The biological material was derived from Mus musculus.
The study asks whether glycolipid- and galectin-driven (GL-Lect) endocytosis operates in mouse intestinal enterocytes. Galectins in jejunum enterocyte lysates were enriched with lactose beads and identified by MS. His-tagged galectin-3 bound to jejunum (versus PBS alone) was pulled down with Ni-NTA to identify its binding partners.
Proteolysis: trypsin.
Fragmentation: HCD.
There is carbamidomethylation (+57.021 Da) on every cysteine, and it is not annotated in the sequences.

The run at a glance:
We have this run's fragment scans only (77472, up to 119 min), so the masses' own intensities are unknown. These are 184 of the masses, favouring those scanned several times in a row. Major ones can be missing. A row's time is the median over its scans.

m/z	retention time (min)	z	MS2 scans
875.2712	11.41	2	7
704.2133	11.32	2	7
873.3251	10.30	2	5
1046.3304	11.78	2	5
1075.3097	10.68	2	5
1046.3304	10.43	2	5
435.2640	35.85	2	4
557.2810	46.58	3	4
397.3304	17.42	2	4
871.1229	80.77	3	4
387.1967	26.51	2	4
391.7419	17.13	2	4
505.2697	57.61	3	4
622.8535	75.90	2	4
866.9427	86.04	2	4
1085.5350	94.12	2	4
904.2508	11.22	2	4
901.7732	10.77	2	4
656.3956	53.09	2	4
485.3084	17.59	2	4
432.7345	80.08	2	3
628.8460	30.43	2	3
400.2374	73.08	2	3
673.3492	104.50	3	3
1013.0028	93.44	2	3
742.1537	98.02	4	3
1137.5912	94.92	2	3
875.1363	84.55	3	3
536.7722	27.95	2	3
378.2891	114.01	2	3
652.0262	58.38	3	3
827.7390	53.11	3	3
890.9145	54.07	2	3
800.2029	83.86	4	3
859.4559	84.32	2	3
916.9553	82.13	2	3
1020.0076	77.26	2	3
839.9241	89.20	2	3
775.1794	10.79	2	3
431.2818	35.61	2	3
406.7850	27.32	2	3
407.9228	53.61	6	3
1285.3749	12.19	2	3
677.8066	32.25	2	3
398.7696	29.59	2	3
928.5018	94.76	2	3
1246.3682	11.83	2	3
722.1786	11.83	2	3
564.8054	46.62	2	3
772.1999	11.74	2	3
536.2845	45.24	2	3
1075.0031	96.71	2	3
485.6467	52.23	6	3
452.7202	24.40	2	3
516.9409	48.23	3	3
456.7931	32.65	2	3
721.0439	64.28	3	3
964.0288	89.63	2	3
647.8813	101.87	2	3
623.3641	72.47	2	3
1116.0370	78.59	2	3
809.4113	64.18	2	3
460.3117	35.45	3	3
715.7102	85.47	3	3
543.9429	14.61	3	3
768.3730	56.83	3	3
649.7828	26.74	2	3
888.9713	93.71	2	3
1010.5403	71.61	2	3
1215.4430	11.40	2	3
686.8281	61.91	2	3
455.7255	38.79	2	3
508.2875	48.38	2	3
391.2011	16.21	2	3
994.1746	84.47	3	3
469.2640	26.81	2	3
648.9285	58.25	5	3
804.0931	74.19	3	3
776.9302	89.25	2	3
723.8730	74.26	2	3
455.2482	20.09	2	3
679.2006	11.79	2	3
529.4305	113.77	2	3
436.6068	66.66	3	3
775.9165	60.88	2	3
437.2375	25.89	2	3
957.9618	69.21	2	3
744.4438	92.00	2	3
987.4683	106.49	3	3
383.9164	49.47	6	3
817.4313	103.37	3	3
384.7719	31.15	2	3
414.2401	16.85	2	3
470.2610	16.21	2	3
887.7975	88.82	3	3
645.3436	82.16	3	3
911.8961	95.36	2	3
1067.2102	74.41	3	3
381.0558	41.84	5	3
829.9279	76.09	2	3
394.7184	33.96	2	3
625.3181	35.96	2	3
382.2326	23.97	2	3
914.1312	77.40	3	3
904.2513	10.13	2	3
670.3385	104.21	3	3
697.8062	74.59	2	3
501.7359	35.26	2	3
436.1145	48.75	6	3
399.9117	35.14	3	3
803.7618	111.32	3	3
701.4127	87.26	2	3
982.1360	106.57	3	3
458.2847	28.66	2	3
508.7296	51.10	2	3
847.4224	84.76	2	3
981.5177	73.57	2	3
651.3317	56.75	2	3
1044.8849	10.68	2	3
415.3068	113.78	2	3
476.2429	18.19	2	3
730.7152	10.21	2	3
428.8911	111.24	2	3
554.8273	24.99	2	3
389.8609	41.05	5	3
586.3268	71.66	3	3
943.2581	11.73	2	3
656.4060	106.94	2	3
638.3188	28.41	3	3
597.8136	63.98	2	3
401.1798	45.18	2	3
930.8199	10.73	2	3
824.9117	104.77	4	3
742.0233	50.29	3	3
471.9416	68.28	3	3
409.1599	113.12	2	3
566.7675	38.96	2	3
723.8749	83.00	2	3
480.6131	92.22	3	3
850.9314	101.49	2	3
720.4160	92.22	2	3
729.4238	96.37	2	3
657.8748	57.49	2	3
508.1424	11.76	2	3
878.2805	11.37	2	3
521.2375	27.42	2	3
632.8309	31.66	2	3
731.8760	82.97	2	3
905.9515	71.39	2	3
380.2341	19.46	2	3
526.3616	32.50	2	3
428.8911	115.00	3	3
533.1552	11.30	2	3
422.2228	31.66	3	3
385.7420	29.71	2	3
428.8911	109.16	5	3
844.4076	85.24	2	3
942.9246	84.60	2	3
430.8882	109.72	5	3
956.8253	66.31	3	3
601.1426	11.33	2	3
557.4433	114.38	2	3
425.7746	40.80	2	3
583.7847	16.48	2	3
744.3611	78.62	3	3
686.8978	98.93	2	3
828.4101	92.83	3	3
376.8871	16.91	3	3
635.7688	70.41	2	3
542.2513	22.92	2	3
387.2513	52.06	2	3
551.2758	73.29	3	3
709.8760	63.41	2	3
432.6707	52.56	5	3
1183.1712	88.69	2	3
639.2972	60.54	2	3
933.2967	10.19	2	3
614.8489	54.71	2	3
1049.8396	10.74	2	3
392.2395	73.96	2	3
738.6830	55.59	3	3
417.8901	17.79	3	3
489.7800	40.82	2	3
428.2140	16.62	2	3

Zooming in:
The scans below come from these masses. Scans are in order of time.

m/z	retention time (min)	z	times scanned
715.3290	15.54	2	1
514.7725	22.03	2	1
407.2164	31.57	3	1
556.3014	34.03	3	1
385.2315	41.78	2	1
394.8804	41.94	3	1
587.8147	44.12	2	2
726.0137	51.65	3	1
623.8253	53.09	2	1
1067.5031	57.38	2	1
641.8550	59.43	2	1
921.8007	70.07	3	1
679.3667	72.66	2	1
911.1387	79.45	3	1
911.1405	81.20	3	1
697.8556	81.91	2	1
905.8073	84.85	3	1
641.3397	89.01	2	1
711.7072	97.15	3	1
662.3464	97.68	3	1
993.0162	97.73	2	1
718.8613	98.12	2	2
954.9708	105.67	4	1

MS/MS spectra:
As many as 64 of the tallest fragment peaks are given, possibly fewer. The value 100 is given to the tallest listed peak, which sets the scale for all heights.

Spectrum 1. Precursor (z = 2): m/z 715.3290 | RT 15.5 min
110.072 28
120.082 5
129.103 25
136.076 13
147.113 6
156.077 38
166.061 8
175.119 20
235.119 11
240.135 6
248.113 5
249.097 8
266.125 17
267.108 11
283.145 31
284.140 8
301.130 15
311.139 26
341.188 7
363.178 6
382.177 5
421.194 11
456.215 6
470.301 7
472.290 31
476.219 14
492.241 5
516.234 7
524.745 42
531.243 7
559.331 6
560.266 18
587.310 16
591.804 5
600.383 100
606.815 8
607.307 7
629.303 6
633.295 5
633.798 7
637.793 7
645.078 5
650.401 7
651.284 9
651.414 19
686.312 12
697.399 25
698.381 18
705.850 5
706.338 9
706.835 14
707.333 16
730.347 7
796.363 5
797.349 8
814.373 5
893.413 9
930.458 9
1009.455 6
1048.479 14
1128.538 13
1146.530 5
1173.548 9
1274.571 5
Best match: unknown

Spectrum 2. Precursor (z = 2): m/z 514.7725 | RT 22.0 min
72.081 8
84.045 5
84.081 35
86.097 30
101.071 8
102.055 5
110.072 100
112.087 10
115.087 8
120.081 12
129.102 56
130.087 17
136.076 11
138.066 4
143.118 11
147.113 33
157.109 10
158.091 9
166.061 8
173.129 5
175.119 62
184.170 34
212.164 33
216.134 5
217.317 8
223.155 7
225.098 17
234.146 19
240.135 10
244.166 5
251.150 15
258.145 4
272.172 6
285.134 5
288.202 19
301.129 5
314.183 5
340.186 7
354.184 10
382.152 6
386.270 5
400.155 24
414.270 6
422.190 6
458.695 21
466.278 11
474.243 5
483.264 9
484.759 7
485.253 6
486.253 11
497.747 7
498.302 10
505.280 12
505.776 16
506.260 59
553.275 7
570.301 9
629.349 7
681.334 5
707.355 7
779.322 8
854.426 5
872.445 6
Best match: RNEGLHFR, probability 99%
Assigned peaks: {"84.045": "imm. E-H2O", "86.097": "imm. L/I", "102.055": "imm. E", "110.072": "imm. H", "112.087": "imm. R-NH3", "120.081": "imm. F", "157.109": "y1-H2O", "158.091": "y1-NH3", "175.119": "y1", "354.184": "b6^2", "505.776": "parent-H2O^2", "506.260": "parent-NH3^2", "553.275": "b5-NH3", "570.301": "b5", "629.349": "y5", "707.355": "b6", "854.426": "b7", "872.445": "y7"}

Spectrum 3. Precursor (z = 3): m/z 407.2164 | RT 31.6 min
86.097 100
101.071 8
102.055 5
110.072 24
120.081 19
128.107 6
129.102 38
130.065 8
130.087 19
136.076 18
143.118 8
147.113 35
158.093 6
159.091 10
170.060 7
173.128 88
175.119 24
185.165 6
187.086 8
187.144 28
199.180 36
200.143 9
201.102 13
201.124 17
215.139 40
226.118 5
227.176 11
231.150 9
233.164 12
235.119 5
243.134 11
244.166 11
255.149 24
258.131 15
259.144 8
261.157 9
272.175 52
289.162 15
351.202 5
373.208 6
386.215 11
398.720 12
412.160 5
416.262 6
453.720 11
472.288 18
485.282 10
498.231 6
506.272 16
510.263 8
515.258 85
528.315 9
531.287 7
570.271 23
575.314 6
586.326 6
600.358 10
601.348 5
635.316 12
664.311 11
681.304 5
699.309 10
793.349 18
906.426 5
Best match: SLLLECDKNK, probability 99%
Assigned peaks: {"86.097": "imm. L/I", "102.055": "imm. E", "129.102": "y1-H2O", "130.087": "y1-NH3", "147.113": "y1", "173.128": "a2", "201.124": "b2", "261.157": "y2", "453.720": "y7^2", "510.263": "y8^2", "664.311": "y5", "793.349": "y6", "906.426": "y7"}

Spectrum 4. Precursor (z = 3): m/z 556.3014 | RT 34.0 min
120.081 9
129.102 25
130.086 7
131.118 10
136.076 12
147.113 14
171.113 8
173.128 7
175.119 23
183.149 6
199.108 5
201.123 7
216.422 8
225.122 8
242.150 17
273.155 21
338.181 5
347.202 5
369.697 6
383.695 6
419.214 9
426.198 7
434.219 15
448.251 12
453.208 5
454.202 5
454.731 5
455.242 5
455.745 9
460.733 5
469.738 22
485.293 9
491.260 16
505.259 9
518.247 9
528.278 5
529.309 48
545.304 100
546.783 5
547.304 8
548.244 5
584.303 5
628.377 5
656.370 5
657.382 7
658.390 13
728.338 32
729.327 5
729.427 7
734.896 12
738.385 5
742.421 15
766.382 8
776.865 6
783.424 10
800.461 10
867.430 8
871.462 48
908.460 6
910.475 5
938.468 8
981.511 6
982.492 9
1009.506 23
Best match: TPSRPQAEAALPTTAR, probability 99%
Assigned peaks: {"171.113": "a2", "175.119": "y1", "199.108": "b2", "273.155": "y5^2", "347.202": "y3", "369.697": "b7^2", "426.198": "internal PQAE", "434.219": "b8^2", "448.251": "y4", "460.733": "b9-H2O^2", "469.738": "b9^2", "505.259": "b10^2", "528.278": "y5-NH3", "545.304": "y5", "658.390": "y6", "729.427": "y7", "734.896": "y14^2", "738.385": "b7", "783.424": "y15^2", "800.461": "y8", "867.430": "b8", "910.475": "a9", "938.468": "b9", "981.511": "a10", "1009.506": "b10"}

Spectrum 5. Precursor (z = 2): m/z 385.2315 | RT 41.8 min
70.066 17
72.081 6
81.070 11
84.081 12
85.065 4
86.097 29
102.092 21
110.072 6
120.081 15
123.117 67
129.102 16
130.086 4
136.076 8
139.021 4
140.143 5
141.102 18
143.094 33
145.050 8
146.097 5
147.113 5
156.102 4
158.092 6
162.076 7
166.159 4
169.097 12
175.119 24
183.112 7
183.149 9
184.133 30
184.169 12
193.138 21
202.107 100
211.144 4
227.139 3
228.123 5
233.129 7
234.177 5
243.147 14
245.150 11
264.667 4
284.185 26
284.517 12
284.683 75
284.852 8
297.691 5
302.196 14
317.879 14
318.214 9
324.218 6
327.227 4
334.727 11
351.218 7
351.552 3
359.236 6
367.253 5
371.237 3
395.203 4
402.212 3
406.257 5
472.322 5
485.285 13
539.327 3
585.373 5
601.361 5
Best match: APEILAR, probability 45%; else APELLAR, probability 45%
Leucine and isoleucine cannot be told apart here.
Assigned peaks (first sequence): {"70.066": "imm. P", "86.097": "imm. L/I", "141.102": "a2", "158.092": "y1-NH3", "169.097": "b2", "175.119": "y1", "359.236": "y3", "472.322": "y4", "601.361": "y5"}

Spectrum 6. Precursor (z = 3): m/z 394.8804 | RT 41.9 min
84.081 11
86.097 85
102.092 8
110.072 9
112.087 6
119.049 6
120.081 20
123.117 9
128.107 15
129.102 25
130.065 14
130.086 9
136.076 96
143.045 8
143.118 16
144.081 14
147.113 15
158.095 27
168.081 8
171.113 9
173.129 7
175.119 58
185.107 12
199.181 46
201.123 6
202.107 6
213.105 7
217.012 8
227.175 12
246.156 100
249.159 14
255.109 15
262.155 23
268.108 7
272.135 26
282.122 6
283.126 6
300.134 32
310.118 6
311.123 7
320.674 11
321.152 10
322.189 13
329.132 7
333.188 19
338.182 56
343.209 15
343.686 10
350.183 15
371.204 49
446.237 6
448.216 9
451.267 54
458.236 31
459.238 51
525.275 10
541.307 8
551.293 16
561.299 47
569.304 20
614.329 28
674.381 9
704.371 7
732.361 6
Best match: DRVPTYLYR, probability 99%
Assigned peaks: {"86.097": "imm. L/I", "112.087": "imm. R-NH3", "136.076": "imm. Y", "158.095": "y1-NH3", "175.119": "y1", "255.109": "b2-NH3", "272.135": "b2", "321.152": "y2-NH3", "338.182": "y2", "343.209": "a3", "371.204": "b3", "451.267": "y3", "541.307": "a5", "551.293": "b5-H2O", "569.304": "b5", "614.329": "y4", "704.371": "a6", "732.361": "b6"}

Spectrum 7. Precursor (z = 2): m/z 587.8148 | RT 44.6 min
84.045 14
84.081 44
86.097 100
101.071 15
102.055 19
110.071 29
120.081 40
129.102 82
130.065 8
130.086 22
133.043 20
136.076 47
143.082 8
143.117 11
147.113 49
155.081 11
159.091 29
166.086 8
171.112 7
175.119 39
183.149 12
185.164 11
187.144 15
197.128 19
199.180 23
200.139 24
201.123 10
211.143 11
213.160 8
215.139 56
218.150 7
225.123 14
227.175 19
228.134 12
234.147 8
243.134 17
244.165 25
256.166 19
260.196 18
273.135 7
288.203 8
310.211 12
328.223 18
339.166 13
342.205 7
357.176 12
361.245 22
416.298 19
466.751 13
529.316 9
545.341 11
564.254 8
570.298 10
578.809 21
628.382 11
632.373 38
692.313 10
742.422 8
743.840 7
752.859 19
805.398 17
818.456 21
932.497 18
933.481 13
Best match: ELNWSELRK, probability 99%
Assigned peaks: {"84.045": "imm. E-H2O", "84.081": "imm. K-NH3", "86.097": "imm. L/I", "102.055": "a1", "129.102": "y1-H2O", "130.086": "y1-NH3", "147.113": "y1", "159.091": "imm. W", "215.139": "a2", "225.123": "b2-H2O", "243.134": "b2", "339.166": "b3-H2O", "357.176": "b3", "416.298": "y3", "466.751": "y7^2", "545.341": "y4", "578.809": "parent-H2O^2", "632.373": "y5", "818.456": "y6", "932.497": "y7"}

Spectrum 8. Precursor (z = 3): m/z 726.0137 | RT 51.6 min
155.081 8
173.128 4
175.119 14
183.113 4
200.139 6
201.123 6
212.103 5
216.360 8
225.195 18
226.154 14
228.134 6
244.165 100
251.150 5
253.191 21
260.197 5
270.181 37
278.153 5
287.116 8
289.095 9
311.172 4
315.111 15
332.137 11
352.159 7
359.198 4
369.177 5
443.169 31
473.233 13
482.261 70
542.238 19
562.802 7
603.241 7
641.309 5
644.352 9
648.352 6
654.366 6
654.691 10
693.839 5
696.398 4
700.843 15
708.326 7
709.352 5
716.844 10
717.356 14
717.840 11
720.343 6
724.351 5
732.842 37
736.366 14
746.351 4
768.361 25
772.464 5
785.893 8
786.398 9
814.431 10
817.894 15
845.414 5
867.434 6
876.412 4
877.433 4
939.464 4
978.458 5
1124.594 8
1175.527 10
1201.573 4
Best match: (+26)-AGCQVVAPSDMM(ox)DGRVEAIK, probability 20%; else (+26)-AGCQVVAPSDM(ox)MDGRVEAIK, probability 15%; else another sequence or form, probability 65%
Localization is not certain.
Assigned peaks (first sequence): {"155.081": "b2", "260.197": "y2", "270.181": "internal VVA", "287.116": "a3", "315.111": "b3", "443.169": "b4", "542.238": "b5", "641.309": "b6", "700.843": "y13-CH4SO^2", "732.842": "y13^2", "736.366": "y14-CH4SO^2", "768.361": "y14^2", "772.464": "y7", "785.893": "y15-CH4SO^2", "786.398": "y15-CH4SO^2 iso1", "817.894": "y15^2", "867.434": "y16^2"}

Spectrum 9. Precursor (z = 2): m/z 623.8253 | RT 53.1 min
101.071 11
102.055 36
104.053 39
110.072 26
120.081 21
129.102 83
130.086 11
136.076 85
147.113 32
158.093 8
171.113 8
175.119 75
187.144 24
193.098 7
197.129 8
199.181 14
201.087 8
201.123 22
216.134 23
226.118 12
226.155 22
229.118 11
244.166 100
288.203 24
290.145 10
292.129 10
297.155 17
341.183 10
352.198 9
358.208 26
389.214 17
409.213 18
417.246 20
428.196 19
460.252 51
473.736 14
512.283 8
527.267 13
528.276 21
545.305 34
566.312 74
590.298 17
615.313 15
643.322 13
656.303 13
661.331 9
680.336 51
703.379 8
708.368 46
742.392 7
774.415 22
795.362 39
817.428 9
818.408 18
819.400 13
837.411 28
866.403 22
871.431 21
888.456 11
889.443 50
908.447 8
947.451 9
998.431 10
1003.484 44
Best match: DIREFIDNPK, probability 99%
Assigned peaks: {"102.055": "imm. E", "120.081": "imm. F", "129.102": "y1-H2O", "130.086": "y1-NH3", "147.113": "y1", "201.123": "a2", "226.155": "y2-H2O", "229.118": "b2", "244.166": "y2", "341.183": "y3-NH3", "358.208": "y3", "566.312": "y9^2", "615.313": "parent-NH3^2", "643.322": "b5-H2O", "661.331": "b5", "774.415": "b6", "871.431": "b7-H2O", "889.443": "b7", "1003.484": "b8"}
Probably mixed in: SKPGAAMVEMADGYAVDR [z=3] - y1 175.119, b2 216.134, y2 290.145, y3 389.214, y4 460.252, b6 512.283, y6 680.336, b8 742.392, y7 795.362, y8 866.403

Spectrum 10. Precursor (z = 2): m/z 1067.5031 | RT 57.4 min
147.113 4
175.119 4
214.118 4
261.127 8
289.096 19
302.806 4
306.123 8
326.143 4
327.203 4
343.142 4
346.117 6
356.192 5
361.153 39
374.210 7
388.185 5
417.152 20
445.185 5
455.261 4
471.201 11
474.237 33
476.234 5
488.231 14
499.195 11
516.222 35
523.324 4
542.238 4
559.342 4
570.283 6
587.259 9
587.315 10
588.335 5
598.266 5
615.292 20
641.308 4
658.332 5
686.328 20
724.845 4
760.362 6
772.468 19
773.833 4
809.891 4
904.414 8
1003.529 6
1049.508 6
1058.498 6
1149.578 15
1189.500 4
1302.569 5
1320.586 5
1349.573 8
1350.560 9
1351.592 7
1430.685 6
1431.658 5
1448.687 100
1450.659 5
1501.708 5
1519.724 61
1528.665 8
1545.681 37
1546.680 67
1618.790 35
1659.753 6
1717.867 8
Best match: AGCQVVAPSDMMDGRVEAIK, probability 90%
Assigned peaks: {"147.113": "y1", "289.096": "b3", "327.203": "internal QVV", "346.117": "internal GCQ", "417.152": "b4", "445.185": "internal GCQV", "488.231": "a5", "499.195": "b5-NH3", "516.222": "b5", "559.342": "y5", "598.266": "b6-NH3", "615.292": "b6", "658.332": "a7", "686.328": "b7", "724.845": "y13^2", "760.362": "y14^2", "772.468": "y7", "809.891": "y15^2", "1058.498": "parent-H2O^2", "1149.578": "y10", "1430.685": "y13-H2O", "1431.658": "y13-NH3", "1448.687": "y13", "1501.708": "y14-H2O", "1519.724": "y14", "1618.790": "y15", "1717.867": "y16"}

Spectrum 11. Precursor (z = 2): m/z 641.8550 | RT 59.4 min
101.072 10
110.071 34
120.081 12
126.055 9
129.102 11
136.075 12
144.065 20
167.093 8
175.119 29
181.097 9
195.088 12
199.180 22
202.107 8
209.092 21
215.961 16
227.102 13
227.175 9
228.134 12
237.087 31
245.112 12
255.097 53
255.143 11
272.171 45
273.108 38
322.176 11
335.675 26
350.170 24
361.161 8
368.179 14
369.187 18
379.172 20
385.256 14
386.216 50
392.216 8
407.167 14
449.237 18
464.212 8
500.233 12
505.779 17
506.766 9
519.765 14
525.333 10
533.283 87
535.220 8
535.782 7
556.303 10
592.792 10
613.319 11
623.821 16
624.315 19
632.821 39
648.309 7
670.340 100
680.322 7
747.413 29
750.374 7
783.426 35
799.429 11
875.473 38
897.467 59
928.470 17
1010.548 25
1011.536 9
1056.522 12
Best match: ILQEEGIDLPR, probability 99%
Assigned peaks: {"101.072": "imm. Q", "175.119": "y1", "199.180": "a2", "227.175": "b2", "255.143": "y2-NH3", "272.171": "y2", "385.256": "y3", "500.233": "internal LQEE", "519.765": "y9-H2O^2", "613.319": "b5", "670.340": "b6", "783.426": "b7", "799.429": "y7", "928.470": "y8", "1011.536": "b9", "1056.522": "y9"}

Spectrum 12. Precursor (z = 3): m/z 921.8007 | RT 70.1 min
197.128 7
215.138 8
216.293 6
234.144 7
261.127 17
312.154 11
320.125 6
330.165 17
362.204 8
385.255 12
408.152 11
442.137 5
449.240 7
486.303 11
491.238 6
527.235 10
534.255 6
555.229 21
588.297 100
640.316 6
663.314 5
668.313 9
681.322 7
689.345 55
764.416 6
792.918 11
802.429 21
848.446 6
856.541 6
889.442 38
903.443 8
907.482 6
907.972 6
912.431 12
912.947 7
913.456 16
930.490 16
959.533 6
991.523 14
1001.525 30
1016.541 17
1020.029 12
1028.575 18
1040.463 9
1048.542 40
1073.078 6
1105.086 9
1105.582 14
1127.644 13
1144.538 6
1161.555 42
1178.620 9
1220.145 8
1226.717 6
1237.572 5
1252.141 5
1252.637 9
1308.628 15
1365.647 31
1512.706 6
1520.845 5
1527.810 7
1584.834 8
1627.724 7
Best match: IMM(diox)FIGGPATQGPGM(ox)VVGDELKTPIR, probability 50%; else IM(diox)MFIGGPATQGPGM(ox)VVGDELKTPIR, probability 25%; else IM(diox)MFIGGPATQGP(ox)GMVVGDELKTPIR, probability 15%
Localization is not certain.
Assigned peaks (first sequence): {"385.255": "y3", "486.303": "y4", "527.235": "a4", "555.229": "b4", "640.316": "a5", "668.313": "b5", "764.416": "y14^2", "792.918": "y15^2", "848.446": "y16-NH3^2", "907.482": "y17^2", "991.523": "y19^2", "1016.541": "y21-CH4SO^2", "1020.029": "y20^2", "1028.575": "y9", "1048.542": "y21^2", "1105.086": "y22^2", "1105.582": "y22^2 iso1", "1127.644": "y10", "1161.555": "b11-H2O", "1178.620": "y23^2", "1226.717": "y11", "1520.845": "y15-CH4SO", "1527.810": "y14", "1584.834": "y15"}

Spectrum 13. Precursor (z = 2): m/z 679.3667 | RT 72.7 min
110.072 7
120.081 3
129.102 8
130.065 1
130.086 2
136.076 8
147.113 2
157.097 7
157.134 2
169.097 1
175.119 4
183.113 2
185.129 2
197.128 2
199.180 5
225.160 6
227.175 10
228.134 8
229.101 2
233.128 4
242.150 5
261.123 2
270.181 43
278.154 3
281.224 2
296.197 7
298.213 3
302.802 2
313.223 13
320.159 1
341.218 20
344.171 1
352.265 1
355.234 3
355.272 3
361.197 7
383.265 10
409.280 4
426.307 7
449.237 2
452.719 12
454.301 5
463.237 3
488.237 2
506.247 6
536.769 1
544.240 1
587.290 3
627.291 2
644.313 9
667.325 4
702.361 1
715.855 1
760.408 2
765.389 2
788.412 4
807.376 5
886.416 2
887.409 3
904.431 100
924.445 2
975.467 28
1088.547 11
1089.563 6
Best match: GVILAPYGPEWR, probability 99%
Assigned peaks: {"129.102": "a2", "136.076": "imm. Y", "157.097": "b2", "157.134": "internal LA-CO", "169.097": "internal AP", "175.119": "y1", "185.129": "internal LA", "199.180": "internal IL-CO", "227.175": "internal IL", "233.128": "internal PY-CO", "261.123": "internal PY", "270.181": "b3", "298.213": "internal ILA", "344.171": "y2-NH3", "355.272": "a4", "361.197": "y2", "383.265": "b4", "426.307": "a5", "452.719": "y7^2", "454.301": "b5", "488.237": "y8^2", "544.240": "internal PYGPE", "587.290": "y4", "627.291": "y5-NH3", "644.313": "y5", "807.376": "y6", "886.416": "y7-H2O", "887.409": "y7-NH3", "904.431": "y7", "975.467": "y8", "1088.547": "y9"}

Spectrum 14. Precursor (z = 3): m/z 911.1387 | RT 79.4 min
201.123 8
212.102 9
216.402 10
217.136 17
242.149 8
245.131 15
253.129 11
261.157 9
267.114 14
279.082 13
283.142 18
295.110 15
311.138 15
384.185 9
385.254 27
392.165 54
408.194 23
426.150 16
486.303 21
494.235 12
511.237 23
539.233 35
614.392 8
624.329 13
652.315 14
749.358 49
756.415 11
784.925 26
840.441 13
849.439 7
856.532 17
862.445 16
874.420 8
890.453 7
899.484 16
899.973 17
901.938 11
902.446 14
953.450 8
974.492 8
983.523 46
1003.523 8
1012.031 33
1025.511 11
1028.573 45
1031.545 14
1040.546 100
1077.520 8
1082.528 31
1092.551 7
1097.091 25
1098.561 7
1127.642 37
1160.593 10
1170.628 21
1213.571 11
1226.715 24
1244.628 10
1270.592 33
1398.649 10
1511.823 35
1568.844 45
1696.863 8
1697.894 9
Best match: IMM(ox)FIGGPATQGPGMVVGDELKTPIR, probability 98%
Assigned peaks: {"212.102": "internal GGP", "217.136": "a2", "245.131": "b2", "261.157": "internal FI", "267.114": "internal M(ox)F-CO", "279.082": "internal MM(ox)", "283.142": "internal QGP", "295.110": "internal M(ox)F", "384.185": "internal TQGP", "385.254": "y3", "392.165": "b3", "408.194": "internal M(ox)FI", "426.150": "internal MM(ox)F", "486.303": "y4", "511.237": "a4", "539.233": "b4", "614.392": "y5", "652.315": "b5", "756.415": "y14^2", "784.925": "y15^2", "840.441": "y16-NH3^2", "856.532": "y7", "899.484": "y17^2", "983.523": "y19^2", "1003.523": "y20-NH3^2", "1012.031": "y20^2", "1028.573": "y9", "1031.545": "y21-H2O^2", "1040.546": "y21^2", "1097.091": "y22^2", "1127.642": "y10", "1170.628": "y23^2", "1226.715": "y11", "1511.823": "y14", "1568.844": "y15", "1696.863": "b18-CH4SO"}

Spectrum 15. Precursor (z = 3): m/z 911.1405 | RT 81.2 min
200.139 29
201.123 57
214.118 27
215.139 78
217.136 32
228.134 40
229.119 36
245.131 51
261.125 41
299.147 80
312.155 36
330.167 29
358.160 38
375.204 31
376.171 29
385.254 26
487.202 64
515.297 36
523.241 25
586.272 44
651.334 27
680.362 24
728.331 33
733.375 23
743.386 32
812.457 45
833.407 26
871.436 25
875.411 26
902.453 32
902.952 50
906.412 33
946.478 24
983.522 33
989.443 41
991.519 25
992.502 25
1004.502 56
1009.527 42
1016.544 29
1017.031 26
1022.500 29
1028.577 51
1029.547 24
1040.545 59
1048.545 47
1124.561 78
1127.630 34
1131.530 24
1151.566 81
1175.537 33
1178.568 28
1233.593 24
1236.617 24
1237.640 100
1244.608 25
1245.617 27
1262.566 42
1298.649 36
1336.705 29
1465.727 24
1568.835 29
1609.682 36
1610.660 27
The same precursor as scan 14, but 2 min later. A modification may sit on another residue here, which would move the fragments between the two sites. Recurring here: that scan's b2, y3, y9 and y10.
Best match: IMMFIGGPATQGPGM(ox)VVGDELKTPIR, probability 85%; else another sequence or form, probability 15%
Assigned peaks: {"217.136": "a2", "245.131": "b2", "358.160": "b3-H2O", "376.171": "b3", "385.254": "y3", "523.241": "b4", "991.519": "y19^2", "1016.544": "y21-CH4SO^2", "1028.577": "y9", "1048.545": "y21^2", "1127.630": "y10"}

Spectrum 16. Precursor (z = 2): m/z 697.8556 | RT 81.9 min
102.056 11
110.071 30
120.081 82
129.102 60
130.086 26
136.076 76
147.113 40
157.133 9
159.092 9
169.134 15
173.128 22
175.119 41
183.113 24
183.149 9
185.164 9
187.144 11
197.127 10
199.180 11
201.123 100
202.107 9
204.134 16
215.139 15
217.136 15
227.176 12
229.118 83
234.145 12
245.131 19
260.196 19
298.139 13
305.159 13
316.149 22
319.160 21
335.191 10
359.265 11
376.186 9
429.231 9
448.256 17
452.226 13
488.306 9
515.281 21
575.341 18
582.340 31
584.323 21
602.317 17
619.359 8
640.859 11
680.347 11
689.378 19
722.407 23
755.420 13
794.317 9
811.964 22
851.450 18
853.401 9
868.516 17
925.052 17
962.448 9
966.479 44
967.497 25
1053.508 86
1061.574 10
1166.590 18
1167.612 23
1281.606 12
Best match: LDISDEFSEVIK, probability 99%
Assigned peaks: {"102.056": "imm. E", "120.081": "imm. F", "129.102": "y1-H2O", "130.086": "y1-NH3", "147.113": "y1", "201.123": "a2", "229.118": "b2", "260.196": "y2", "298.139": "internal DIS-H2O", "316.149": "internal DIS", "359.265": "y3", "429.231": "b4", "488.306": "y4", "575.341": "y5", "722.407": "y6", "851.450": "y7", "966.479": "y8", "1053.508": "y9", "1166.590": "y10"}

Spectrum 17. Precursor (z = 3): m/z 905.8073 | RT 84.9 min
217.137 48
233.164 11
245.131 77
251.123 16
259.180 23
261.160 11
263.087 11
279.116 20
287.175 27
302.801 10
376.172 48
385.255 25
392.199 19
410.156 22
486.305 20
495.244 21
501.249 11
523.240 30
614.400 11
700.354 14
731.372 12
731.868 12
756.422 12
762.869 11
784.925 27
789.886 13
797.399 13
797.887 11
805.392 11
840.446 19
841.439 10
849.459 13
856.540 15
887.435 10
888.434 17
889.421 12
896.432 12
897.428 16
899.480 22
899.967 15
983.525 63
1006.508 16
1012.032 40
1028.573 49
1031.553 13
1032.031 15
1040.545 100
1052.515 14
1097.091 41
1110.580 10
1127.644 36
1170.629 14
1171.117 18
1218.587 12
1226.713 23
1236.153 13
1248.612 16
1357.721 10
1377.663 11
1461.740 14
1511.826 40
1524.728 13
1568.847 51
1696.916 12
Against scan 14, the neutral mass is about 15.99 Da lighter. Recurring here: scan 14's y15, y15^2, y17^2, y19^2, y20^2, y21^2, y22^2 and y23^2. Moved by the same mass: that scan's b3 to 376.172, b4 to 523.240.
Best match: IMMFIGGPATQGPGMVVGDELKTPIR, probability 99%
Assigned peaks: {"217.137": "a2", "233.164": "internal FI-CO", "245.131": "b2", "251.123": "internal MF-CO", "261.160": "internal FI", "263.087": "internal MM", "279.116": "internal MF", "376.172": "b3", "385.255": "y3", "392.199": "internal MFI", "410.156": "internal MMF", "486.305": "y4", "495.244": "a4", "523.240": "b4", "614.400": "y5", "756.422": "y14^2", "784.925": "y15^2", "840.446": "y16-NH3^2", "899.480": "y17^2", "983.525": "y19^2", "1012.032": "y20^2", "1028.573": "y9", "1031.553": "y21-H2O^2", "1032.031": "y21-NH3^2", "1040.545": "y21^2", "1097.091": "y22^2", "1127.644": "y10", "1170.629": "y23^2", "1226.713": "y11", "1236.153": "y24^2", "1511.826": "y14", "1568.847": "y15", "1696.916": "y16"}

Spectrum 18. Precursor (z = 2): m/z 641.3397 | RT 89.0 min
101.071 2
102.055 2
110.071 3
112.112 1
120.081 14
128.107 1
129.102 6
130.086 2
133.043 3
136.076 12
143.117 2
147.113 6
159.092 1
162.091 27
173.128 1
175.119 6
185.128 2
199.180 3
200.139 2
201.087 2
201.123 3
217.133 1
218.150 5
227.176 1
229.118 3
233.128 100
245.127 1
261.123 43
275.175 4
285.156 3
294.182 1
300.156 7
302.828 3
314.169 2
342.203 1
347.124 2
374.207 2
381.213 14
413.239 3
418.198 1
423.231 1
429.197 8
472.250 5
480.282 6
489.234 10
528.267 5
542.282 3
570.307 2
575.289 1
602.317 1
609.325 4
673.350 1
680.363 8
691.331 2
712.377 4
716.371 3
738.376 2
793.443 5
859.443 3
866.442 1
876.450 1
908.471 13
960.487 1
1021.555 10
Best match: (+26)-AYIDLAEVYAK, probability 85%; else another sequence or form, probability 15%
Assigned peaks: {"102.055": "imm. E", "129.102": "y1-H2O", "130.086": "y1-NH3", "136.076": "imm. Y", "147.113": "y1", "185.128": "internal LA", "200.139": "y2-H2O", "201.087": "internal AE", "201.123": "y2-NH3", "218.150": "y2", "229.118": "internal ID", "233.128": "a2", "261.123": "b2", "300.156": "internal DLA", "314.169": "internal LAE", "342.203": "internal IDL", "374.207": "b3", "381.213": "y3", "413.239": "internal IDLA", "429.197": "internal DLAE", "480.282": "y4", "489.234": "b4", "602.317": "b5", "609.325": "y5", "673.350": "b6", "680.363": "y6", "793.443": "y7", "908.471": "y8", "1021.555": "y9"}

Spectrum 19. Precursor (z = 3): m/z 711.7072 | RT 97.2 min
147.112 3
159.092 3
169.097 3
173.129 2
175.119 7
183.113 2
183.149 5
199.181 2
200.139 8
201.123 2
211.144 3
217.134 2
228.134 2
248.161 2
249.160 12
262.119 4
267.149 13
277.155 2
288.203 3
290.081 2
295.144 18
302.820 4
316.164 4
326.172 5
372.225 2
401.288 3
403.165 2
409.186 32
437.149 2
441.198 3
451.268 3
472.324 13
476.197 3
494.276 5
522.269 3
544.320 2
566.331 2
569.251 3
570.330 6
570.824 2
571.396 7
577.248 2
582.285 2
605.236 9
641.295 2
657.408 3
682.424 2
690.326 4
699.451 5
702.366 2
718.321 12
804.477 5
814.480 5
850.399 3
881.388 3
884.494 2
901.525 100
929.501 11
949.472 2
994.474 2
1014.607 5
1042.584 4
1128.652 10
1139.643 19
Best match: YIPAFCELPLDDQVALLR, probability 99%
Assigned peaks: {"175.119": "y1", "249.160": "a2", "277.155": "b2", "288.203": "y2", "316.164": "internal PAF", "326.172": "internal PLD", "401.288": "y3", "403.165": "internal CEL", "437.149": "internal FCE", "441.198": "internal PLDD", "472.324": "y4", "476.197": "internal PAFC", "570.330": "y10^2", "571.396": "y5", "605.236": "internal PAFCE", "682.424": "y6-NH3", "699.451": "y6", "718.321": "internal PAFCEL", "814.480": "y7", "881.388": "b7", "929.501": "y8", "994.474": "b8", "1042.584": "y9", "1139.643": "y10"}
Probably mixed in: FFNIPFLQLQR [z=2] - b2 295.144, b3 409.186, b4 522.269, y4 544.320, y5 657.408, y6 804.477, y7 901.525, y8 1014.607, y9 1128.652

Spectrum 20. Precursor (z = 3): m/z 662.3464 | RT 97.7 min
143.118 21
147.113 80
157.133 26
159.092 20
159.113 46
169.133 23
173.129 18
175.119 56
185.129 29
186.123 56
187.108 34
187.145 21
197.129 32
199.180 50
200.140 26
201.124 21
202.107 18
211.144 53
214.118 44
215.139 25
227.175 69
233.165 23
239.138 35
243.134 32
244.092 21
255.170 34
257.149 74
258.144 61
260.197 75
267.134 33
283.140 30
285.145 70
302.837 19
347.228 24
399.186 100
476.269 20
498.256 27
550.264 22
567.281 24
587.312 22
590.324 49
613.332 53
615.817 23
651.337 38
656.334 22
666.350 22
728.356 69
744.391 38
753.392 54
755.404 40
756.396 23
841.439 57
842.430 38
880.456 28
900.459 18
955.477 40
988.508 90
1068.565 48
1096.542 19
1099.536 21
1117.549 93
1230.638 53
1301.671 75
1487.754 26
Best match: (ac)-LENVSVALEFLDHESIK, probability 80%; else another sequence or form, probability 20%
Assigned peaks: {"147.113": "y1", "157.133": "internal AL-CO", "159.113": "internal VS-CO", "173.129": "internal SI-CO", "185.129": "internal AL", "186.123": "internal NV-CO", "187.108": "internal VS", "201.124": "internal SI", "214.118": "internal NV", "215.139": "internal LE-CO", "243.134": "internal LE", "244.092": "internal EN", "257.149": "a2", "258.144": "internal SVA", "260.197": "y2", "267.134": "b2-H2O", "285.145": "b2", "347.228": "y3", "399.186": "b3", "476.269": "y4", "498.256": "b4", "567.281": "b5-H2O", "613.332": "y5", "615.817": "y10^2", "651.337": "y11^2", "656.334": "parent-H2O^3", "666.350": "b6-H2O", "728.356": "y6", "744.391": "y13^2", "841.439": "y7", "842.430": "y15-NH3^2", "988.508": "y8", "1099.536": "y9-H2O", "1117.549": "y9", "1230.638": "y10", "1301.671": "y11", "1487.754": "y13"}

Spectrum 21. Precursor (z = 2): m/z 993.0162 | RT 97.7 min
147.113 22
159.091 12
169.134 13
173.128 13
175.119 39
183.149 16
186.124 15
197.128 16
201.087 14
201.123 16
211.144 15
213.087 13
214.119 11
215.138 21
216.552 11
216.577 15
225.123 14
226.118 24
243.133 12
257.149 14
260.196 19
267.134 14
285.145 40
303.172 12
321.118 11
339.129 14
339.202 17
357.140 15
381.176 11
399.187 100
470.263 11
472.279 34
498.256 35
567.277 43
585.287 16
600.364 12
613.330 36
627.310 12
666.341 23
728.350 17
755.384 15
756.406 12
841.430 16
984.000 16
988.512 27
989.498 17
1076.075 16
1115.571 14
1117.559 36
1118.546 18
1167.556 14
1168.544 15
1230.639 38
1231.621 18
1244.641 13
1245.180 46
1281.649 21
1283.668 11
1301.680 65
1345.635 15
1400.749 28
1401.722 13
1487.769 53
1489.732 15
Best match: (ac)-LENVSVALEFLDHESIK, probability 85%; else another sequence or form, probability 15%
Assigned peaks: {"147.113": "y1", "173.128": "internal SI-CO", "186.124": "internal NV-CO", "201.123": "internal SI", "214.119": "internal NV", "215.138": "internal LE-CO", "225.123": "internal LE-H2O", "243.133": "internal LE", "257.149": "a2", "260.196": "y2", "267.134": "b2-H2O", "285.145": "b2", "381.176": "b3-H2O", "399.187": "b3", "470.263": "a4", "498.256": "b4", "567.277": "b5-H2O", "585.287": "b5", "613.330": "y5", "666.341": "b6-H2O", "728.350": "y6", "755.384": "b7", "841.430": "y7", "984.000": "parent-H2O^2", "988.512": "y8", "1117.559": "y9", "1230.639": "y10", "1283.668": "y11-H2O", "1301.680": "y11", "1400.749": "y12", "1487.769": "y13"}

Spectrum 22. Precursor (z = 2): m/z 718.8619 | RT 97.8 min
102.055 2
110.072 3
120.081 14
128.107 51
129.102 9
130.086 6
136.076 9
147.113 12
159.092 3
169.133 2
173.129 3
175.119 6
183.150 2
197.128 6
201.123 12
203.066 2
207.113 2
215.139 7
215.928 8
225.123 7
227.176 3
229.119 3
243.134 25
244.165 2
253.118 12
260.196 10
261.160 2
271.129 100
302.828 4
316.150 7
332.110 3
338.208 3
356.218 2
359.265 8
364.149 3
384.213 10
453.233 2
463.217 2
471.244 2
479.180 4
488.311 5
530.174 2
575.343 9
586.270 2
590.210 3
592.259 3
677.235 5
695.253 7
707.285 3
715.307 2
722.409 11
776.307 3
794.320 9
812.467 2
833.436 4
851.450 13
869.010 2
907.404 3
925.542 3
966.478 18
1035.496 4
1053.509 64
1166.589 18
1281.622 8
Relative to scan 16, the neutral mass is about 42.01 Da heavier. The peaks in common include scan 16's y3, y4, y5, y6, y7, y8, y9 and y10. Shifted by that mass: that scan's b2 to 271.129, b4 to 471.244.
Best match: (ac)-LDISDEFSEVIK, probability 85%; else another sequence or form, probability 15%
Assigned peaks: {"102.055": "imm. E", "120.081": "imm. F", "128.107": "a1", "129.102": "y1-H2O", "130.086": "y1-NH3", "147.113": "y1", "173.129": "internal IS-CO", "201.123": "internal IS", "203.066": "internal SD", "229.119": "internal DI", "243.134": "a2", "253.118": "b2-H2O", "260.196": "y2", "271.129": "b2", "316.150": "internal DIS", "332.110": "internal SDE", "356.218": "a3", "359.265": "y3", "364.149": "internal EFS", "384.213": "b3", "453.233": "b4-H2O", "463.217": "internal FSEV", "471.244": "b4", "479.180": "internal SDEF", "488.311": "y4", "575.343": "y5", "586.270": "b5", "715.307": "b6", "722.409": "y6", "833.436": "y7-H2O", "851.450": "y7", "966.478": "y8", "1035.496": "y9-H2O", "1053.509": "y9", "1166.589": "y10", "1281.622": "y11"}

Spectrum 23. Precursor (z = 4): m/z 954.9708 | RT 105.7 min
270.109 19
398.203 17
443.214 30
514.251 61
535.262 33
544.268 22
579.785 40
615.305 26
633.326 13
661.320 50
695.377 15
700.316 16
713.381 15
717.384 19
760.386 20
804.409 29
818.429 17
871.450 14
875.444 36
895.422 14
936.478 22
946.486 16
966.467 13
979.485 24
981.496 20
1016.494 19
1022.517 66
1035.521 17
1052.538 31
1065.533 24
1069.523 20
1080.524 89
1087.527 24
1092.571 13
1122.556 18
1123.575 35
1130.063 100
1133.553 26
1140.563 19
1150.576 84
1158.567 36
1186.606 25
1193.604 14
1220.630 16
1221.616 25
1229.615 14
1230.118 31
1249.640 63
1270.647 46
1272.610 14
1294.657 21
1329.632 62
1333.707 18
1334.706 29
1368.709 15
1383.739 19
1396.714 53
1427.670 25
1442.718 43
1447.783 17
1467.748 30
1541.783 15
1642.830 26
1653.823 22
Best match: TGPAATTLSDTAAAESLVDSSEVTVIGFFKDVESDSAK, probability 90%
Assigned peaks: {"398.203": "b5", "695.377": "b8-H2O", "713.381": "b8", "871.450": "y16^2", "979.485": "y18^2", "1016.494": "b11", "1069.523": "b12-H2O", "1080.524": "y20^2", "1087.527": "b12", "1130.063": "y21^2", "1140.563": "y33^3", "1158.567": "b13", "1186.606": "y22^2", "1221.616": "y23-NH3^2", "1229.615": "b14", "1230.118": "y23^2", "1272.610": "y11", "1294.657": "y24^2", "1329.632": "y12", "1427.670": "b16-H2O", "1442.718": "y13", "1541.783": "y14", "1642.830": "y15"}

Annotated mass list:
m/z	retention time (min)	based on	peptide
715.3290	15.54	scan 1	no label
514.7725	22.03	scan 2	RNEGLHFR
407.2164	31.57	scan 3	SLLLECDKNK
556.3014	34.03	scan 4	TPSRPQAEAALPTTAR
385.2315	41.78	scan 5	APEILAR (I or L uncertain)
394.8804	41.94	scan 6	DRVPTYLYR
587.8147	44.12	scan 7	ELNWSELRK
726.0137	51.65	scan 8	(+26)-AGCQVVAPSDMM(ox)DGRVEAIK (only a guess)
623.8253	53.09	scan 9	DIREFIDNPK
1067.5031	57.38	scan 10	AGCQVVAPSDMMDGRVEAIK
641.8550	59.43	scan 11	ILQEEGIDLPR
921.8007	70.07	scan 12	IMM(diox)FIGGPATQGPGM(ox)VVGDELKTPIR (site uncertain)
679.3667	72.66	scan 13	GVILAPYGPEWR
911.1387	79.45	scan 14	IMM(ox)FIGGPATQGPGMVVGDELKTPIR
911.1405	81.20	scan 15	IMMFIGGPATQGPGM(ox)VVGDELKTPIR
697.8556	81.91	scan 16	LDISDEFSEVIK
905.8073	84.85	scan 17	IMMFIGGPATQGPGMVVGDELKTPIR
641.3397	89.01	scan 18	(+26)-AYIDLAEVYAK
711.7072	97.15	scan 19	YIPAFCELPLDDQVALLR
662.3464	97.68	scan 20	(ac)-LENVSVALEFLDHESIK (uncertain)
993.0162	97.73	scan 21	(ac)-LENVSVALEFLDHESIK
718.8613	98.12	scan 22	(ac)-LDISDEFSEVIK
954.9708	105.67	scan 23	TGPAATTLSDTAAAESLVDSSEVTVIGFFKDVESDSAK